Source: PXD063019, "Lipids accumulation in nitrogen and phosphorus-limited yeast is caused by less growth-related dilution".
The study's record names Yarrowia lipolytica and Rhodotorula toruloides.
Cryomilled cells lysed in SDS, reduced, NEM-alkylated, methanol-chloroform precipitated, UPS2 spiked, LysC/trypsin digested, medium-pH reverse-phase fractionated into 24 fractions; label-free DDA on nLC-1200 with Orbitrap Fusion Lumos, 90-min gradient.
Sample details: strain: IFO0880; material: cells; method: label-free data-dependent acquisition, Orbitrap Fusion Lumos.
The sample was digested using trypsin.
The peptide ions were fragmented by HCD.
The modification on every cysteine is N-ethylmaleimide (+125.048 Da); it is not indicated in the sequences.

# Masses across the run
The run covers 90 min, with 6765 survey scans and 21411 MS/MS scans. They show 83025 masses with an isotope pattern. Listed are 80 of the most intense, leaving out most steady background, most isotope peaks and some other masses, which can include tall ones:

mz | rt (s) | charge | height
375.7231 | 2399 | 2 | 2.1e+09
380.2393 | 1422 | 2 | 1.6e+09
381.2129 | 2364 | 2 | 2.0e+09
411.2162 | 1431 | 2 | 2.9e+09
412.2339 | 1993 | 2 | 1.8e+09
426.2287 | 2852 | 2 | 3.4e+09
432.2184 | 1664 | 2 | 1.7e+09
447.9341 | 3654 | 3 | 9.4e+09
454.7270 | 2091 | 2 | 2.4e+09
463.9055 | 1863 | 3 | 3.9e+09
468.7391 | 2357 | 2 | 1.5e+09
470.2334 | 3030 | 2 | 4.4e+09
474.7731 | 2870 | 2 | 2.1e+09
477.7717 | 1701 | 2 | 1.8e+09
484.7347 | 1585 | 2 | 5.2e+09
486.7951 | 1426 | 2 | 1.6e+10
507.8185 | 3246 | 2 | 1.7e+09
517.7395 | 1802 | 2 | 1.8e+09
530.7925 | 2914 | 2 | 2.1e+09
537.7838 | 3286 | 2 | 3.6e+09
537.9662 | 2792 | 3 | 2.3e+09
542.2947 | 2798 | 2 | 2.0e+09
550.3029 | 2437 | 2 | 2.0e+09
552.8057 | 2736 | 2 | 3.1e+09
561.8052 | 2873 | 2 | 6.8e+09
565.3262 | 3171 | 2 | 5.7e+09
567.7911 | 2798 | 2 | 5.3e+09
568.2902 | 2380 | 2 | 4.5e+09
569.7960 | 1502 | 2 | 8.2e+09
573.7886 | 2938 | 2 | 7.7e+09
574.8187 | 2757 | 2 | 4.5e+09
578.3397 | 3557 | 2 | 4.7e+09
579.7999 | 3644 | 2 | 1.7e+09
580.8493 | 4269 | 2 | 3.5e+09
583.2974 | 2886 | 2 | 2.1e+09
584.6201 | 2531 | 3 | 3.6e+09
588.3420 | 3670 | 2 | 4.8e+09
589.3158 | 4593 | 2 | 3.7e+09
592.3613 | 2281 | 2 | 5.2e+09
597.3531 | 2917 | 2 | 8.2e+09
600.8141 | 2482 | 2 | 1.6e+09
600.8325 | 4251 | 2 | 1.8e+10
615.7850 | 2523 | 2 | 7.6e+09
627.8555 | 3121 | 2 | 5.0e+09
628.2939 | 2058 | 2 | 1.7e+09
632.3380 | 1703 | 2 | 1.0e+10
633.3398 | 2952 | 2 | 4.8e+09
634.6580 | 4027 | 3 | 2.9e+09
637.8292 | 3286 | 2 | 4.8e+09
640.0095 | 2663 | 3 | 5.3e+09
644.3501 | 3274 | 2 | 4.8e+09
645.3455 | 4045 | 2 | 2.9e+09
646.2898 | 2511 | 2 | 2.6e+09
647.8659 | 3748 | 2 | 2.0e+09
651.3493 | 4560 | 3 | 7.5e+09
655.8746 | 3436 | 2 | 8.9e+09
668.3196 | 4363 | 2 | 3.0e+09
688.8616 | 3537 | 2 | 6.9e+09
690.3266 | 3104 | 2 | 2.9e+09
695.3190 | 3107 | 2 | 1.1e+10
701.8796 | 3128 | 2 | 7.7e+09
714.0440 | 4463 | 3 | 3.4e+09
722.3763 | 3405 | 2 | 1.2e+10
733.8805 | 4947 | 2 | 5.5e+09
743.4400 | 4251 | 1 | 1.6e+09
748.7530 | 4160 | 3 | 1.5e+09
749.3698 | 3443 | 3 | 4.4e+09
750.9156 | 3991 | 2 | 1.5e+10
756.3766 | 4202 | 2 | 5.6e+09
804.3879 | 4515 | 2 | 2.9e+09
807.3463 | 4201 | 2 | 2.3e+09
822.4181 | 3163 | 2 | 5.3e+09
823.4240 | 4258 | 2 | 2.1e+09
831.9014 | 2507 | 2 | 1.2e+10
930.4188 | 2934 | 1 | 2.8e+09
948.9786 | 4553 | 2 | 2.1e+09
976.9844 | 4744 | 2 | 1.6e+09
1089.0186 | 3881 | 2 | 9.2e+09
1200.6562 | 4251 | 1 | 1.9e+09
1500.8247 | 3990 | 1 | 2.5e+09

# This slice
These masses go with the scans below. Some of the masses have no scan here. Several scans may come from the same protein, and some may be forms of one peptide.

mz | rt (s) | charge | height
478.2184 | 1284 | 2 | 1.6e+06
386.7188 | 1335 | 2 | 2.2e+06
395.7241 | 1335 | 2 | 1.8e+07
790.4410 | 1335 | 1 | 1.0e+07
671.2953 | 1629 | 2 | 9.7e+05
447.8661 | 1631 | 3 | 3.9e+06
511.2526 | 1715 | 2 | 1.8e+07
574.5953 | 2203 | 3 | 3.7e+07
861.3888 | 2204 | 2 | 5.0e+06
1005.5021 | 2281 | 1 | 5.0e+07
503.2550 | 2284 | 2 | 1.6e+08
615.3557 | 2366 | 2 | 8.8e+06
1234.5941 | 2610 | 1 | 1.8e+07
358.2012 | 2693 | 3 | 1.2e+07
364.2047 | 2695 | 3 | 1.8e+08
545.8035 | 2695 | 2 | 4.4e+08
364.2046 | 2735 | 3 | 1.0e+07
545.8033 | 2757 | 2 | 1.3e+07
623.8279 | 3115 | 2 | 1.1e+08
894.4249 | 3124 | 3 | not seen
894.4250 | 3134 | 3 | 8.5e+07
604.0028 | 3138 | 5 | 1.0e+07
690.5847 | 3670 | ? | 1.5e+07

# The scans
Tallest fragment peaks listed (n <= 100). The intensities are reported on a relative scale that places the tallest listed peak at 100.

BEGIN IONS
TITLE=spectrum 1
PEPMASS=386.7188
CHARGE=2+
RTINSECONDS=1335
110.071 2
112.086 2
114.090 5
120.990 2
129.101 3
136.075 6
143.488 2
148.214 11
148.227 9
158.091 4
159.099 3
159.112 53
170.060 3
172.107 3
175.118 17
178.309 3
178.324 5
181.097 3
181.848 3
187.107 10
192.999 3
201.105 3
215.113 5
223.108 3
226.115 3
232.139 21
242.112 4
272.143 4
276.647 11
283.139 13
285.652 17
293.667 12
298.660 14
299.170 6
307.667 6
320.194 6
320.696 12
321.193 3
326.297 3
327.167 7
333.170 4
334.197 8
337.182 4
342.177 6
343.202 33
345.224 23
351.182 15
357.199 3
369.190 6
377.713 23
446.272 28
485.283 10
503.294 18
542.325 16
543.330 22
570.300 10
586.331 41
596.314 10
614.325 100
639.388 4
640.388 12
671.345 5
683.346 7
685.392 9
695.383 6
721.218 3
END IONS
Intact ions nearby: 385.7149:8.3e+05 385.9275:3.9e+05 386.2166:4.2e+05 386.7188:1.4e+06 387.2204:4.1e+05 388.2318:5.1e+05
Fragment annotation: Imm-R-NH3 (112.086); y1-NH3+ (158.091); a2+ (159.112); y1+ (175.118); b2+ (187.107); y2-NH3+ (215.113); y2+ (232.139); T(-h2o)GT internal (242.112); y6++ (293.667); a4+ (299.170); b4+ (327.167); y7-H2O++ (334.197); y7++ (343.202); y3+ (345.224); p-H2O++ (377.713); y4+ (446.272); y5-H2O+ (485.283); y5+ (503.294); y6+ (586.331); y7+ (685.392)
Sequence: SVT(-h2o)GTIGR (confidence 0.90)

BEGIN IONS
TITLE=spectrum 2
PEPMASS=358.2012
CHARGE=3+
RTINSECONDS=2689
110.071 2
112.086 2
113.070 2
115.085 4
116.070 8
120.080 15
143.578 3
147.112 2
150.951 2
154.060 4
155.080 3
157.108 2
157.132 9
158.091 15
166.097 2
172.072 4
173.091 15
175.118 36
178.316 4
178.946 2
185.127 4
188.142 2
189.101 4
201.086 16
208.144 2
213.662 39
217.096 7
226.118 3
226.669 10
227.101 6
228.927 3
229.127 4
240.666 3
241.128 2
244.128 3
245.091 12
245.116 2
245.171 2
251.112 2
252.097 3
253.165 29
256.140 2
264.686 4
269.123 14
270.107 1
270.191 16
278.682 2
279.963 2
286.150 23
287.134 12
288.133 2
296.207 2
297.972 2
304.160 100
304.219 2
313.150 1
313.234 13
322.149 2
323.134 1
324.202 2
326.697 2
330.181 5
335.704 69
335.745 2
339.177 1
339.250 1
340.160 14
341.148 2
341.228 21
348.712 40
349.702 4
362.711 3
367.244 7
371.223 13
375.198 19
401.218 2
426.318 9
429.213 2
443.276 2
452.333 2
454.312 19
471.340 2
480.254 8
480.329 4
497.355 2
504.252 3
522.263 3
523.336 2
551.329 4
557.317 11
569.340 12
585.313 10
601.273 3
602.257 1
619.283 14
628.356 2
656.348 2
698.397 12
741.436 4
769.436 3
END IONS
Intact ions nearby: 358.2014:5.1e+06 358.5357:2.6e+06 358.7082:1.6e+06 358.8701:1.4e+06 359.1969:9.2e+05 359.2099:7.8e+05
Fragment annotation: Imm-R-NH3 (112.086); Imm-F (120.080); y2-H2O++ (143.578); y1-H2O+ (157.108); AL-CO internal (157.132); y1-NH3+ (158.091); AE-CO internal (173.091); y1+ (175.118); AL internal (185.127); AE internal (201.086); D(-h2o)F-CO internal (217.096); D(-h2o)F internal (245.091); b2-NH3+ (253.165); b2+ (270.191); y2-H2O+ (286.150); y2-NH3+ (287.134); y2+ (304.160); a3+ (313.234); b3-NH3+ (324.202); b3+ (341.228); b6++ (349.702); y3+ (375.198); a4+ (426.318); ALD(-h2o)F internal (429.213); b4+ (454.312); y8++ (480.254); y4-H2O+ (504.252); y4+ (522.263); a5+ (523.336); b5+ (551.329); y5-H2O+ (601.273); y5-NH3+ (602.257); y5+ (619.283); b6+ (698.397); a7+ (741.436); b7+ (769.436)
Sequence: LRALD(-h2o)FAER (confidence 0.90)

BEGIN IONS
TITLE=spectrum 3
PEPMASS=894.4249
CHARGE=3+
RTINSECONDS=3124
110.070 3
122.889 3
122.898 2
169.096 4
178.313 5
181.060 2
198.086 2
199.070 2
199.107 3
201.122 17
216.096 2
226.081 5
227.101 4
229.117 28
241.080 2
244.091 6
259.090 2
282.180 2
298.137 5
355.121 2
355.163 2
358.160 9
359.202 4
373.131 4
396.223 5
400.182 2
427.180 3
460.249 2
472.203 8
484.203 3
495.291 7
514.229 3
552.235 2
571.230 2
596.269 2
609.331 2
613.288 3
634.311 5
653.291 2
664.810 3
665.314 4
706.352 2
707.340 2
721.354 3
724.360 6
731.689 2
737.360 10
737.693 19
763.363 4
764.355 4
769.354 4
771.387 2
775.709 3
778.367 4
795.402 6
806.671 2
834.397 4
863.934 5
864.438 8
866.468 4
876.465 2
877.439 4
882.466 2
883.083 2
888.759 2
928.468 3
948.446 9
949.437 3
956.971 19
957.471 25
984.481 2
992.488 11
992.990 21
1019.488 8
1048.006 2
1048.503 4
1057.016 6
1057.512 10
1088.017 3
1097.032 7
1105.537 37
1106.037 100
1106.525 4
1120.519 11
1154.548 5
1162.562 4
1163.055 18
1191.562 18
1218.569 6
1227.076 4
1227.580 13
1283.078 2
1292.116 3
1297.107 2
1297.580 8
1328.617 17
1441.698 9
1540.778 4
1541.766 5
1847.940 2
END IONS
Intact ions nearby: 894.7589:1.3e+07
Fragment annotation: Imm-H (110.070); TP internal (199.107); a2+ (201.122); EN-CO internal (216.096); EN-H2O internal (226.081); PE internal (227.101); b2+ (229.117); EE-H2O internal (241.080); EN internal (244.091); EE internal (259.090); PEA internal (298.137); PEAG internal (355.163); b3+ (358.160); y3+ (359.202); y4+ (460.249); b4+ (472.203); PEAGE internal (484.203); b5-NH3+ (552.235); y6+ (634.311); y13++ (664.810); y13++ 13C (665.314); y14++ (721.354); b14-NH3++ (737.360); y7+ (763.363); y8+ (834.397); y17++ (863.934); y17++ 13C (864.438); p-NH3+++ (888.759); y18++ (928.468); y9+ (948.446); y19++ (956.971); y19++ 13C (957.471); y20++ (992.488); y20++ 13C (992.990); y10+ (1019.488); y21-H2O++ (1048.006); y21-NH3++ (1048.503); y21++ (1057.016); y21++ 13C (1057.512); y22-NH3++ (1097.032); y22++ (1105.537); y11+ (1120.519); y23++ (1162.562); y12+ (1191.562); y24-NH3++ (1218.569); y24++ (1227.076); y25-NH3++ (1283.078); y13+ (1328.617); y14+ (1441.698); y15+ (1540.778)
Sequence: VEENPEAGESVVLHATANAESSTPSR (confidence 0.99)

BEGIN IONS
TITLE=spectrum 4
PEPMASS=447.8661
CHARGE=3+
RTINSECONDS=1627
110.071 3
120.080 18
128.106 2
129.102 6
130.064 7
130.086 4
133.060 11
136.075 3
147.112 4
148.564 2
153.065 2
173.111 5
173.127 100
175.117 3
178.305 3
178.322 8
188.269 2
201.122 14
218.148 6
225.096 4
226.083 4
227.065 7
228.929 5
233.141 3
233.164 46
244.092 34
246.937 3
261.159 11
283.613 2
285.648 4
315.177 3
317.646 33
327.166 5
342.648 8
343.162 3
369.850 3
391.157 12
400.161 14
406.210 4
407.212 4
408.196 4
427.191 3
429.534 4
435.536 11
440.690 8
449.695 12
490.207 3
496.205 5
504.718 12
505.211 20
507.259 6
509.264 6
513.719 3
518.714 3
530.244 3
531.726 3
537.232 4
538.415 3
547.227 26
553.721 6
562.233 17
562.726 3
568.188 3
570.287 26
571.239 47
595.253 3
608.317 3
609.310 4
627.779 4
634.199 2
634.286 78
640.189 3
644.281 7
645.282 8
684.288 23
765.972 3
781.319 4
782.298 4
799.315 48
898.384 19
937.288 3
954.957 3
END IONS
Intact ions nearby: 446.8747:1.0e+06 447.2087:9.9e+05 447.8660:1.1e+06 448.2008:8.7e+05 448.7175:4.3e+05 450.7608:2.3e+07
Fragment annotation: Imm-H (110.071); a2+ (173.127); y1+ (175.117); b2+ (201.122); DQ internal (244.092); y5++ (342.648); DQV internal (343.162); y6-H2O++ (391.157); y6++ (400.161); y7-H2O++ (440.690); y7++ (449.695); y3+ (490.207); y8-H2O++ (504.718); y8-NH3++ (505.211); y8++ (513.719); y4+ (547.227); y9-H2O++ (562.233); y9-NH3++ (562.726); y9++ (571.239); y10++ (627.779); y5+ (684.288); y6+ (799.315); y7+ (898.384)
Sequence: SLDQVN(deam)HGSCR (confidence 0.99)

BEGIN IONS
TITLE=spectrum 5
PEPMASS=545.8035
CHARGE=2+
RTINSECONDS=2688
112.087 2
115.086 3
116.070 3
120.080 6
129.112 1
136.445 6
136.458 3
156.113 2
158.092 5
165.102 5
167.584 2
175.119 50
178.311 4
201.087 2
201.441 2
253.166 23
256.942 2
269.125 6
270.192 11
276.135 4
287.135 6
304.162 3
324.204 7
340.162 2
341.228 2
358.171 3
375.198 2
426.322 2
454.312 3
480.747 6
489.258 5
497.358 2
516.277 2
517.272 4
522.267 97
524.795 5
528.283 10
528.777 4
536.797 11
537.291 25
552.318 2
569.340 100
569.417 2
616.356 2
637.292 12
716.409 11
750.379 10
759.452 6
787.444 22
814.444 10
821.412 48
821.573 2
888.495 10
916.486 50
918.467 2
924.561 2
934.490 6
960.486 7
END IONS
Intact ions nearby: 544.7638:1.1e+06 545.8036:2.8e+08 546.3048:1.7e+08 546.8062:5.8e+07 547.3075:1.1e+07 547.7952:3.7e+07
Compared with scan 2, the neutral mass is about 18.01 Da heavier. Shared peaks include that scan's b2+, b3+, b4+, y1+, y2+, y3+ and y4+. Shifted by that mass, divided by the ion's charge: that scan's b5+ to 569.340, b6+ to 716.409, b7+ to 787.444, y5+ to 637.292, y8++ to 489.258.
Fragment annotation: Imm-R-NH3 (112.087); Imm-F (120.080); Imm-R (129.112); y1-NH3+ (158.092); y1+ (175.119); AE internal (201.087); b2-NH3+ (253.166); b2+ (270.192); y2-NH3+ (287.135); y2+ (304.162); b3-NH3+ (324.204); b3+ (341.228); y3-NH3+ (358.171); y3+ (375.198); b4+ (454.312); y8-NH3++ (480.747); y8++ (489.258); y4+ (522.267); p-H2O++ (536.797); p-NH3++ (537.291); b5-NH3+ (552.318); b5+ (569.340); y5+ (637.292); b6+ (716.409); y6+ (750.379); a7+ (759.452); b7+ (787.444); y7+ (821.412); a8+ (888.495); b8+ (916.486); y8-NH3+ (960.486)
Sequence: LRALDFAER (confidence 0.99)

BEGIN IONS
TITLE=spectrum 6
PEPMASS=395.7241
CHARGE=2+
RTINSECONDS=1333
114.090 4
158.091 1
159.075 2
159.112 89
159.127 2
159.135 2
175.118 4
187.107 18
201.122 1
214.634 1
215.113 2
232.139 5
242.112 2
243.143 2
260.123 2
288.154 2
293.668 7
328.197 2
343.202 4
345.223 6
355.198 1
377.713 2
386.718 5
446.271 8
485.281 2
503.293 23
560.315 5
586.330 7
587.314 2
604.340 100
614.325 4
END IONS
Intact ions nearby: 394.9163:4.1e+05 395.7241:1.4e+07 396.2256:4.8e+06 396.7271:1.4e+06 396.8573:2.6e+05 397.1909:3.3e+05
Compared with scan 1, the neutral mass is about 18.01 Da heavier. The peaks in common include scan 1's b2+, y1+, y2+, y3+, y4+ and y5+. Moved by the same mass: that scan's y6+ to 604.340.
Fragment annotation: y1-NH3+ (158.091); TG internal (159.075); a2+ (159.112); y1+ (175.118); b2+ (187.107); VT internal (201.122); y4-H2O++ (214.634); y2-NH3+ (215.113); y2+ (232.139); TGT-H2O internal (242.112); y5-H2O++ (243.143); TGT internal (260.123); b3+ (288.154); y6-H2O++ (293.668); y3-NH3+ (328.197); y7-H2O++ (343.202); y3+ (345.223); p-H2O++ (386.718); y4+ (446.271); y5-H2O+ (485.281); y5+ (503.293); y6-H2O+ (586.330); y6-NH3+ (587.314); y6+ (604.340)
Sequence: SVTGTIGR (confidence 0.99)

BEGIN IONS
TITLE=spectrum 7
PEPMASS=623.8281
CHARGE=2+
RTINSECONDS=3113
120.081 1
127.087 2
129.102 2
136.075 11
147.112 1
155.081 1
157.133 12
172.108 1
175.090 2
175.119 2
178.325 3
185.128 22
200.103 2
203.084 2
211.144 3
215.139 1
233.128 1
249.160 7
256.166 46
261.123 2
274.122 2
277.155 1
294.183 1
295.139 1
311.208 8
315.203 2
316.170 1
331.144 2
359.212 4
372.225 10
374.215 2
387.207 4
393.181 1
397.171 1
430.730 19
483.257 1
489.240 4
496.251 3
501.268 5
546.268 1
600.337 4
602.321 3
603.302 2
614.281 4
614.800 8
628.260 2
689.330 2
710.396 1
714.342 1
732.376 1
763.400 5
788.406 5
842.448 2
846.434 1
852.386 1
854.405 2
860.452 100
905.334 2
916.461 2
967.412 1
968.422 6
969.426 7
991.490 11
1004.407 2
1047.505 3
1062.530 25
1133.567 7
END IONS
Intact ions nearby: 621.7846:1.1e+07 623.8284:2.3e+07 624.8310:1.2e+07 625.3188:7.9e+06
Fragment annotation: GP-CO internal (127.087); y1-H2O+ (129.102); Imm-Y (136.075); y1+ (147.112); GP internal (155.081); a2+ (157.133); AM-CO internal (175.090); b2+ (185.128); AM internal (203.084); PY-CO internal (233.128); b3+ (256.166); PY internal (261.123); AAM internal (274.122); y3+ (315.203); a4+ (359.212); y4+ (372.225); b4+ (387.207); y8++ (430.730); y5-H2O+ (483.257); y9++ (496.251); y5+ (501.268); y6+ (600.337); y7+ (763.400); y8-H2O+ (842.448); y8+ (860.452); y9+ (991.490); y10+ (1062.530); y11+ (1133.567)
Sequence: LAAMPYVEGPAK (confidence 0.99)
Likely co-fragmented peptide: QAMQWLDAQR, charge 2, m/z 623.80; its peaks: y1+ (175.119); b2+ (200.103); b3+ (331.144); y3+ (374.215); y4+ (489.240); y6+ (788.406); y7+ (916.461); y8+ (1047.505)

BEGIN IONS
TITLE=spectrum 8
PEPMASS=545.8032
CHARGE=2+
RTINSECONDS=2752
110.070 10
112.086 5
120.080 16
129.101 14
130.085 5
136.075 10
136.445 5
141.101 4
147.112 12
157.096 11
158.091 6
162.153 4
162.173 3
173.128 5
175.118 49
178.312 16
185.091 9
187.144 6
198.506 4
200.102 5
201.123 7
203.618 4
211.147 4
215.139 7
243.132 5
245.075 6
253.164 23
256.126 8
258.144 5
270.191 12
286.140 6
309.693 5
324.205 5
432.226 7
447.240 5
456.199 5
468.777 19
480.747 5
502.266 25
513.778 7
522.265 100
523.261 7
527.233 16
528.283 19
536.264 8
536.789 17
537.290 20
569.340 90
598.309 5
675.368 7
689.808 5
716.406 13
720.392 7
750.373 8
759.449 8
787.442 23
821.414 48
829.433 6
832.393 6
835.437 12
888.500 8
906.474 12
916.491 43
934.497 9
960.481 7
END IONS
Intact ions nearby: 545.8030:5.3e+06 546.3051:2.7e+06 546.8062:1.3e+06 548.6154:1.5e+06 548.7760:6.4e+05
Same precursor as scan 5. Recurring here: that scan's b5+, b6+, b7+, b8+, y1+, y4+, y6+ and y7+.
Fragment annotation: Imm-R-NH3 (112.086); Imm-F (120.080); y1-NH3+ (158.091); y1+ (175.118); b2-NH3+ (253.164); b2+ (270.191); b3-NH3+ (324.205); y8-NH3++ (480.747); y4+ (522.265); p-H2O++ (536.789); p-NH3++ (537.290); b5+ (569.340); b6+ (716.406); y6+ (750.373); a7+ (759.449); b7+ (787.442); y7+ (821.414); b8+ (916.491); y8-NH3+ (960.481)
Sequence: LRALDFAER (confidence 0.99)

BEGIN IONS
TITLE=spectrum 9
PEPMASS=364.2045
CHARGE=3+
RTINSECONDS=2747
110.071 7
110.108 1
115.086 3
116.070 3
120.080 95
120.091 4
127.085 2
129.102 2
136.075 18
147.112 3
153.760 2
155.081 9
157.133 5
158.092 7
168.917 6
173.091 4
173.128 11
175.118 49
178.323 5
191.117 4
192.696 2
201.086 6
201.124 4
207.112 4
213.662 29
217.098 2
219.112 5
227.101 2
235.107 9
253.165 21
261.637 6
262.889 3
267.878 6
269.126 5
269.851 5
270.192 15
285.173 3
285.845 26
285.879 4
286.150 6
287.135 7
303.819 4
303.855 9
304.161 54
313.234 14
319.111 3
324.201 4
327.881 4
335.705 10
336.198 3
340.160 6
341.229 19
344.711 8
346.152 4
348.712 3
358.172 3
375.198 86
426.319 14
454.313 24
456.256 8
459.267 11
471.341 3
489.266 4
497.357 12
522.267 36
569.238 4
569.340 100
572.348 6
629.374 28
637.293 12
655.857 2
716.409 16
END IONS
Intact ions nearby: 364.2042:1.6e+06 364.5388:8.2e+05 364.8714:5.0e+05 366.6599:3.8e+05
The same neutral mass as scan 8, at another charge and at about the same time. Shared peaks include scan 8's b2+, b5+, b6+, y1+ and y4+.
Fragment annotation: Imm-F (120.080); b2-NH3++ (127.085); y1-NH3+ (158.092); AE-CO internal (173.091); y1+ (175.118); FA-CO internal (191.117); AE internal (201.086); FA internal (219.112); b2-NH3+ (253.165); y4++ (261.637); b2+ (270.192); b5++ (285.173); y2-H2O+ (286.150); y2-NH3+ (287.135); y2+ (304.161); a3+ (313.234); b3-NH3+ (324.201); b3+ (341.229); y3-NH3+ (358.172); y3+ (375.198); a4+ (426.319); b4+ (454.313); RALD internal (456.256); y4+ (522.267); b5+ (569.340); y5+ (637.293); b6+ (716.409)
Sequence: LRALDFAER (confidence 0.99)

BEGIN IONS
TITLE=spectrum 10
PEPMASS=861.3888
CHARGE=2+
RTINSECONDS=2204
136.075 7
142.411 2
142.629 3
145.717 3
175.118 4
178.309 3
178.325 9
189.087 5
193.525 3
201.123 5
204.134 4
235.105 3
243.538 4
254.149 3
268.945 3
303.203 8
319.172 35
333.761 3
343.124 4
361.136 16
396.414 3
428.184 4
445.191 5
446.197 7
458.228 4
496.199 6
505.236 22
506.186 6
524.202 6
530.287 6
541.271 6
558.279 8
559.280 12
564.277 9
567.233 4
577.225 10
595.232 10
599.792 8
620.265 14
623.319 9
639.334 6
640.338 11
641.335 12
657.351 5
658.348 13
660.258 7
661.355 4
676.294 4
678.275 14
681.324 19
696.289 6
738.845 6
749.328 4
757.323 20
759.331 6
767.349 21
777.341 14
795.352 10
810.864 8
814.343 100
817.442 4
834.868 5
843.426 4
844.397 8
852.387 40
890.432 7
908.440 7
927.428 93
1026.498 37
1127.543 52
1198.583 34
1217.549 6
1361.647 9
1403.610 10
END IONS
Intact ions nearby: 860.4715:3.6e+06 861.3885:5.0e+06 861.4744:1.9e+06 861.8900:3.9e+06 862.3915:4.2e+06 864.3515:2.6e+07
Fragment annotation: Imm-Y (136.075); y1+ (175.118); b2+ (189.087); TV internal (201.123); y3+ (319.172); b4-H2O+ (343.124); b4+ (361.136); y5+ (505.236); b5-H2O+ (506.186); b5+ (524.202); y11++ (564.277); b6-H2O+ (577.225); b6+ (595.232); y12++ (599.792); y6+ (620.265); b7-H2O+ (678.275); y13++ (681.324); b7+ (696.289); y14++ (738.845); y7+ (757.323); y15++ (767.349); b8-H2O+ (777.341); b8+ (795.352); y16++ (810.864); y8+ (814.343); p-H2O++ (852.387); b9-H2O+ (890.432); b9+ (908.440); y9+ (927.428); y10+ (1026.498); y11+ (1127.543); y12+ (1198.583); b12+ (1217.549); y13+ (1361.647); b14+ (1403.610)
Sequence: TSGN(deam)YATVIGHDADSGR (confidence 0.99)

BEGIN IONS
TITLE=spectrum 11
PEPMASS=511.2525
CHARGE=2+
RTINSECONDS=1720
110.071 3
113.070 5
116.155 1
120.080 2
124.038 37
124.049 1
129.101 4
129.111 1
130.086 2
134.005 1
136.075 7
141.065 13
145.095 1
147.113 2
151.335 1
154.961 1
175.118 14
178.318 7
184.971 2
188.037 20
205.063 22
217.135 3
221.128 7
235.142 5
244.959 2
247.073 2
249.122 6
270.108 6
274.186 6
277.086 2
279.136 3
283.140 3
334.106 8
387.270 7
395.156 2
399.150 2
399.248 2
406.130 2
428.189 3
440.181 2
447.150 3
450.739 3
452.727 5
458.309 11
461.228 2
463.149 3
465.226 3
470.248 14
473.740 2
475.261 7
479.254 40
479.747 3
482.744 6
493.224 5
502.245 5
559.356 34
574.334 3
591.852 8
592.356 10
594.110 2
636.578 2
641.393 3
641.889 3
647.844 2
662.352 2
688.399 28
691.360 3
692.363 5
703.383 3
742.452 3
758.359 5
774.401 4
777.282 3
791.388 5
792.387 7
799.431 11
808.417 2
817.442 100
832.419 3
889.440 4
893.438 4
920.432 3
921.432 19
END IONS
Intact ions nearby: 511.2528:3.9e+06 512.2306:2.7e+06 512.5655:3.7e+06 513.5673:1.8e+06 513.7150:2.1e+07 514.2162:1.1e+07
Fragment annotation: b2-CH4SO+ (141.065); y1+ (175.118); b2+ (205.063); b3-CH4SO+ (270.108); y2+ (274.186); M(ox)E internal (277.086); b3+ (334.106); y3+ (387.270); b4-CH4SO+ (399.150); M(ox)EE internal (406.130); y4+ (458.309); b4+ (463.149); y8-H2O++ (473.740); p-CH4SO++ (479.254); y8++ (482.744); p-H2O++ (502.245); y5+ (559.356); y6+ (688.399); y7-H2O+ (799.431); y7+ (817.442)
Sequence: GM(ox)EETALVR (confidence 0.99)

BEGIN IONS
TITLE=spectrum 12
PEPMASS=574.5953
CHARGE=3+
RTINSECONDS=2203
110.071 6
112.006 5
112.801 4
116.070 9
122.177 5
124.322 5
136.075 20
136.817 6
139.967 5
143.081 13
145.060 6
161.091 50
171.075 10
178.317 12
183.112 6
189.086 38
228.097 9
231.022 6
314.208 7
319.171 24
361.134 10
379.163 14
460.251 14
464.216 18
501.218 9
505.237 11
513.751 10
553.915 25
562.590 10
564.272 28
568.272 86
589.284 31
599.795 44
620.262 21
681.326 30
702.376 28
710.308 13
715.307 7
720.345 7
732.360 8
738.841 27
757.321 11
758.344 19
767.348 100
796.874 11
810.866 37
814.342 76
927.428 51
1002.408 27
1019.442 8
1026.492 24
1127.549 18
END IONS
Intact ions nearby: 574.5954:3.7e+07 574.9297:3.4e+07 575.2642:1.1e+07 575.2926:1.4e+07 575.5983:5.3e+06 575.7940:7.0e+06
The same neutral mass as scan 10, in a different charge state and at about the same time. Shared peaks include scan 10's y10+, y11+, y11++, y12++, y13++, y14++, y15++ and y16++.
Fragment annotation: Imm-H (110.071); Imm-Y (136.075); SG internal (145.060); a2+ (161.091); b2-H2O+ (171.075); b2+ (189.086); b3-H2O+ (228.097); TVI internal (314.208); y3+ (319.171); b4+ (361.134); y7++ (379.163); y9++ (464.216); y5+ (505.237); y10++ (513.751); y11++ (564.272); y12++ (599.795); y6+ (620.262); y13++ (681.326); y14++ (738.841); y7+ (757.321); y15-H2O++ (758.344); y15++ (767.348); y16++ (810.866); y8+ (814.342); y9+ (927.428); y10+ (1026.492); y11+ (1127.549)
Sequence: TSGN(deam)YATVIGHDADSGR (confidence 0.99)

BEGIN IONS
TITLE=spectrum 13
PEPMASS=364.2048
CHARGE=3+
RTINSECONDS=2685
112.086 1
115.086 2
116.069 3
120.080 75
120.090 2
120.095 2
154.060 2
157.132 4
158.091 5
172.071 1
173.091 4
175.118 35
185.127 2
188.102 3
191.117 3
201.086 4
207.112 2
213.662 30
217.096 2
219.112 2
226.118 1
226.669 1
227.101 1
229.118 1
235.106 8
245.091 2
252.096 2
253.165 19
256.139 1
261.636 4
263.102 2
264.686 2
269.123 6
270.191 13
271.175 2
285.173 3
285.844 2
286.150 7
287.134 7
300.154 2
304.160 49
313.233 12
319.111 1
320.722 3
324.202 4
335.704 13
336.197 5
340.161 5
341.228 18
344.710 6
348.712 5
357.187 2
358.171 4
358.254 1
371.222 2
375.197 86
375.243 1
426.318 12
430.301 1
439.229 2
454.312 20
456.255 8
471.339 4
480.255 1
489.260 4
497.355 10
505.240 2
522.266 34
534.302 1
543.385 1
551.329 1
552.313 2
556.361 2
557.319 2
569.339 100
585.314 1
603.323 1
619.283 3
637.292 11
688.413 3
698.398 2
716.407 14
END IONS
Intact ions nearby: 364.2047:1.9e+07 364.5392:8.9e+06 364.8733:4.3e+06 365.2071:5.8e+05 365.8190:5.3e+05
Same neutral mass as scan 5, at another charge and at about the same time. Recurring here: that scan's b5+, b6+, y1+, y2+, y3+, y4+, y5+ and y8++.
Fragment annotation: Imm-R-NH3 (112.086); Imm-F (120.080); AL-CO internal (157.132); y1-NH3+ (158.091); AE-CO internal (173.091); y1+ (175.118); AL internal (185.127); y3++ (188.102); FA-CO internal (191.117); AE internal (201.086); FA internal (219.112); LD internal (229.118); DF-CO internal (235.106); b2-NH3+ (253.165); y4++ (261.636); DF internal (263.102); b2+ (270.191); b5++ (285.173); y2-H2O+ (286.150); y2-NH3+ (287.134); ALD internal (300.154); y2+ (304.160); a3+ (313.233); b3-NH3+ (324.202); b3+ (341.228); y3-H2O+ (357.187); y3-NH3+ (358.171); y3+ (375.197); a4+ (426.318); b4+ (454.312); RALD internal (456.255); y8-H2O++ (480.255); y8++ (489.260); y4-NH3+ (505.240); y4+ (522.266); b5-H2O+ (551.329); b5-NH3+ (552.313); b5+ (569.339); y5-H2O+ (619.283); y5+ (637.292); a6+ (688.413); b6-H2O+ (698.398); b6+ (716.407)
Sequence: LRALDFAER (confidence 0.99)

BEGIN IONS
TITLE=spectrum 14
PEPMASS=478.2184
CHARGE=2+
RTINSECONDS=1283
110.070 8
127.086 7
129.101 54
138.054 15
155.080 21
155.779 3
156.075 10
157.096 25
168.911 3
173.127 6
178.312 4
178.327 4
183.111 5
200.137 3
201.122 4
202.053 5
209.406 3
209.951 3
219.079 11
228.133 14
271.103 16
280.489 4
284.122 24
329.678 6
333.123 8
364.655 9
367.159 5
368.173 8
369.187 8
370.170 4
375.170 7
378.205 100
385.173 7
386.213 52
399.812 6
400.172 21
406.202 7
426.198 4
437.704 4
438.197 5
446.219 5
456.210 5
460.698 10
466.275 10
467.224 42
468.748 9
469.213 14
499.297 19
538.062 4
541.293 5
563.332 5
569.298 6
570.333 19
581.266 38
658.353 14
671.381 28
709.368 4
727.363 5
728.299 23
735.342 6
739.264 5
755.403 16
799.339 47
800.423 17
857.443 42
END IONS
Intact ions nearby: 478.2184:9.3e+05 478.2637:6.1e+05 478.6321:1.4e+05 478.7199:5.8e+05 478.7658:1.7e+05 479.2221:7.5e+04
Fragment annotation: Imm-H (110.070); a2+ (129.101); y1+ (156.075); b2+ (157.096); a3+ (200.137); b3+ (228.133); y2+ (271.103); AM(ox)N internal (333.123); y6++ (364.655); y7-CH4SO++ (368.173); y3+ (370.170); b4+ (375.170); y7++ (400.172); NPVD internal (426.198); p-CH4SO++ (446.219); y4+ (467.224); p-H2O++ (469.213); y5+ (581.266); y6+ (728.299); y7-CH4SO+ (735.342); y7+ (799.339)
Sequence: GVAM(ox)NPVDH (confidence 0.99)

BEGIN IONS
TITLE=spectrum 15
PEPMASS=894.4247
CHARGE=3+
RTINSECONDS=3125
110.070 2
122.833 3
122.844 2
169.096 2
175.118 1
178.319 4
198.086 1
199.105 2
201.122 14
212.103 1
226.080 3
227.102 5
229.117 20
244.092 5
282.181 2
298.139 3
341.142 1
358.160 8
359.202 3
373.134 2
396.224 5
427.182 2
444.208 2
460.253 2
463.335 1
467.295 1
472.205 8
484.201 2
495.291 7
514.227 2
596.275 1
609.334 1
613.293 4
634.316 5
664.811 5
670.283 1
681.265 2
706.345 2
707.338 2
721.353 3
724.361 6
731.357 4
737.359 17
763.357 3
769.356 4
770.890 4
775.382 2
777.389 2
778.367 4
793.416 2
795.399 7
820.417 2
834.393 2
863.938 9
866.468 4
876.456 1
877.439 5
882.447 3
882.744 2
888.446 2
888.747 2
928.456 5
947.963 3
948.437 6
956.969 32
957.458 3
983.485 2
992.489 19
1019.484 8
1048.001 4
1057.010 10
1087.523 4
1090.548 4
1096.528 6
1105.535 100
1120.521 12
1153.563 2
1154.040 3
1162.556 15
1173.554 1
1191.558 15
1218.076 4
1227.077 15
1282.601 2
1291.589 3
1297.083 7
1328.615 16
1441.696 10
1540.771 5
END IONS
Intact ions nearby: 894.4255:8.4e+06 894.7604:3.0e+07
Same precursor as scan 3 and at about the same time. Shared peaks include that scan's y17++, y18++, y19++, y20++, y21++, y22++, y23++ and y24++.
Fragment annotation: Imm-H (110.070); y1+ (175.118); TP internal (199.105); a2+ (201.122); NP internal (212.103); EN-H2O internal (226.080); PE internal (227.102); b2+ (229.117); EN internal (244.092); PEA internal (298.139); ENP internal (341.142); b3+ (358.160); y3+ (359.202); EEN internal (373.134); a4+ (444.208); y4+ (460.253); b4+ (472.205); PEAGE internal (484.201); y12++ (596.275); y6+ (634.316); y13++ (664.811); b6-NH3+ (681.265); y14++ (721.353); y7+ (763.357); y15++ (770.890); y16++ (820.417); y8+ (834.393); y17++ (863.938); p-NH3+++ (888.747); y18++ (928.456); y19-H2O++ (947.963); y9+ (948.437); y19++ (956.969); y20-H2O++ (983.485); y20++ (992.489); y10+ (1019.484); y21-H2O++ (1048.001); y21++ (1057.010); y22-H2O++ (1096.528); y22++ (1105.535); y11+ (1120.521); y23-H2O++ (1153.563); y23-NH3++ (1154.040); y23++ (1162.556); y12-H2O+ (1173.554); y12+ (1191.558); y24-H2O++ (1218.076); y24++ (1227.077); y25-H2O++ (1282.601); y25++ (1291.589); y13+ (1328.615); y14+ (1441.696); y15+ (1540.771)
Sequence: VEENPEAGESVVLHATANAESSTPSR (confidence 0.99)

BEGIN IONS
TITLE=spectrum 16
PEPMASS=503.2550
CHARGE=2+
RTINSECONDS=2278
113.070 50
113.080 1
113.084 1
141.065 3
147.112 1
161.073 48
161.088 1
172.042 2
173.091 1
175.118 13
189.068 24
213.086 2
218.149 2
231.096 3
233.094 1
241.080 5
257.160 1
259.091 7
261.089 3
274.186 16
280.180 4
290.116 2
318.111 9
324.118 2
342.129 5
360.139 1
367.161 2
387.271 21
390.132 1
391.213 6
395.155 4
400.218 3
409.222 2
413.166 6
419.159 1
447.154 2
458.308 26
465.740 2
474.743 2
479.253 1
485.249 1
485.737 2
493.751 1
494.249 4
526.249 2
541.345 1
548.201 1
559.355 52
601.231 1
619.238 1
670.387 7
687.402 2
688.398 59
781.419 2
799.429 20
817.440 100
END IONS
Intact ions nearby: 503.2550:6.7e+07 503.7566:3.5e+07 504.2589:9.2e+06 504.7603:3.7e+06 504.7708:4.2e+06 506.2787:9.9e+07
Relative to scan 11, the neutral mass is about 16.00 Da lighter. The peaks in common include scan 11's y1+, y2+, y3+, y4+, y5+, y6+ and y7+. Shifted by that mass, divided by the ion's charge: scan 11's b2+ to 189.068, b3+ to 318.111, b4+ to 447.154, y8++ to 474.743.
Fragment annotation: a2+ (161.073); TA internal (173.091); y1+ (175.118); b2+ (189.068); ET-H2O internal (213.086); ET internal (231.096); ME-CO internal (233.094); EE-H2O internal (241.080); y2-NH3+ (257.160); EE internal (259.091); ME internal (261.089); y2+ (274.186); y5++ (280.180); a3+ (290.116); b3+ (318.111); EET-H2O internal (342.129); EET internal (360.139); y3+ (387.271); MEE internal (390.132); y7-H2O++ (400.218); y7++ (409.222); a4+ (419.159); b4+ (447.154); y4+ (458.308); y8-H2O++ (465.740); y8++ (474.743); p-H2O++ (494.249); y5-H2O+ (541.345); b5+ (548.201); y5+ (559.355); b6-H2O+ (601.231); b6+ (619.238); y6-H2O+ (670.387); y6+ (688.398); y7-H2O+ (799.429); y7+ (817.440)
Sequence: GMEETALVR (confidence 0.99)

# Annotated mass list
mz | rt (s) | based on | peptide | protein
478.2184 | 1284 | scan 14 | GVAM(ox)NPVDH | 60S ribosomal protein L2 (A0A061BIG9)
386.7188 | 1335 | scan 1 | SVT(-h2o)GTIGR | Mitochondrial import inner membrane translocase subunit TIM44 (A0A061AEZ6)
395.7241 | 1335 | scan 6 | SVTGTIGR | Mitochondrial import inner membrane translocase subunit TIM44 (A0A061AEZ6)
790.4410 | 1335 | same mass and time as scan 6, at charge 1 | SVTGTIGR | Mitochondrial import inner membrane translocase subunit TIM44 (A0A061AEZ6)
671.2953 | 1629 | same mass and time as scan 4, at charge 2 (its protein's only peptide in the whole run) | SLDQVN(deam)HGSCR | Uncharacterized protein (A0A0K3CR15) (rests on one peptide)
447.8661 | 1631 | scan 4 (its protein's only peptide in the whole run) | SLDQVN(deam)HGSCR | Uncharacterized protein (A0A0K3CR15) (rests on one peptide)
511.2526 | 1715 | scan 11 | GM(ox)EETALVR | Mitochondrial import inner membrane translocase subunit TIM44 (A0A061AEZ6)
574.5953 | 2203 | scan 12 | TSGN(deam)YATVIGHDADSGR | 60S ribosomal protein L2 (A0A061BIG9)
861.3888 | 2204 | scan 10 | TSGN(deam)YATVIGHDADSGR | 60S ribosomal protein L2 (A0A061BIG9)
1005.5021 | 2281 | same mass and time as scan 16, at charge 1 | GMEETALVR | Mitochondrial import inner membrane translocase subunit TIM44 (A0A061AEZ6)
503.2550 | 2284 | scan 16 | GMEETALVR | Mitochondrial import inner membrane translocase subunit TIM44 (A0A061AEZ6)
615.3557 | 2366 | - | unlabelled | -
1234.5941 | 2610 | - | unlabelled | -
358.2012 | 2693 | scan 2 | LRALD(-h2o)FAER | 60S ribosomal protein L2 (A0A061BIG9)
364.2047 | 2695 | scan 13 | LRALDFAER | 60S ribosomal protein L2 (A0A061BIG9)
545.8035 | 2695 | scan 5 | LRALDFAER | 60S ribosomal protein L2 (A0A061BIG9)
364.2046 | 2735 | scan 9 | LRALDFAER | 60S ribosomal protein L2 (A0A061BIG9)
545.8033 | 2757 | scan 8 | LRALDFAER | 60S ribosomal protein L2 (A0A061BIG9)
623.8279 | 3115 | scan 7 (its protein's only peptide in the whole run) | LAAMPYVEGPAK | Neuroguidin-like protein (A0A0K3C795) (rests on one peptide)
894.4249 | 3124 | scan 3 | VEENPEAGESVVLHATANAESSTPSR | Mitochondrial import inner membrane translocase subunit TIM44 (A0A061AEZ6)
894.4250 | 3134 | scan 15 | VEENPEAGESVVLHATANAESSTPSR | Mitochondrial import inner membrane translocase subunit TIM44 (A0A061AEZ6)
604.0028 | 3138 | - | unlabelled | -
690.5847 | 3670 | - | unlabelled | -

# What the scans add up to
- Scans 1, 3, 6, 11, 15 and 16: 3 peptides of Mitochondrial import inner membrane translocase subunit TIM44 (RHTO0S_01e15258g, A0A061AEZ6). These scans cover residues 155-163, 244-269 and 298-305 of its 468 residues.
- Scans 2, 5, 8, 9, 10, 12, 13 and 14: 3 peptides of 60S ribosomal protein L2 (FGENESH: predicted gene_1.22, A0A061BIG9). These scans cover residues 28-36, 128-144 and 200-208 of its 254 residues.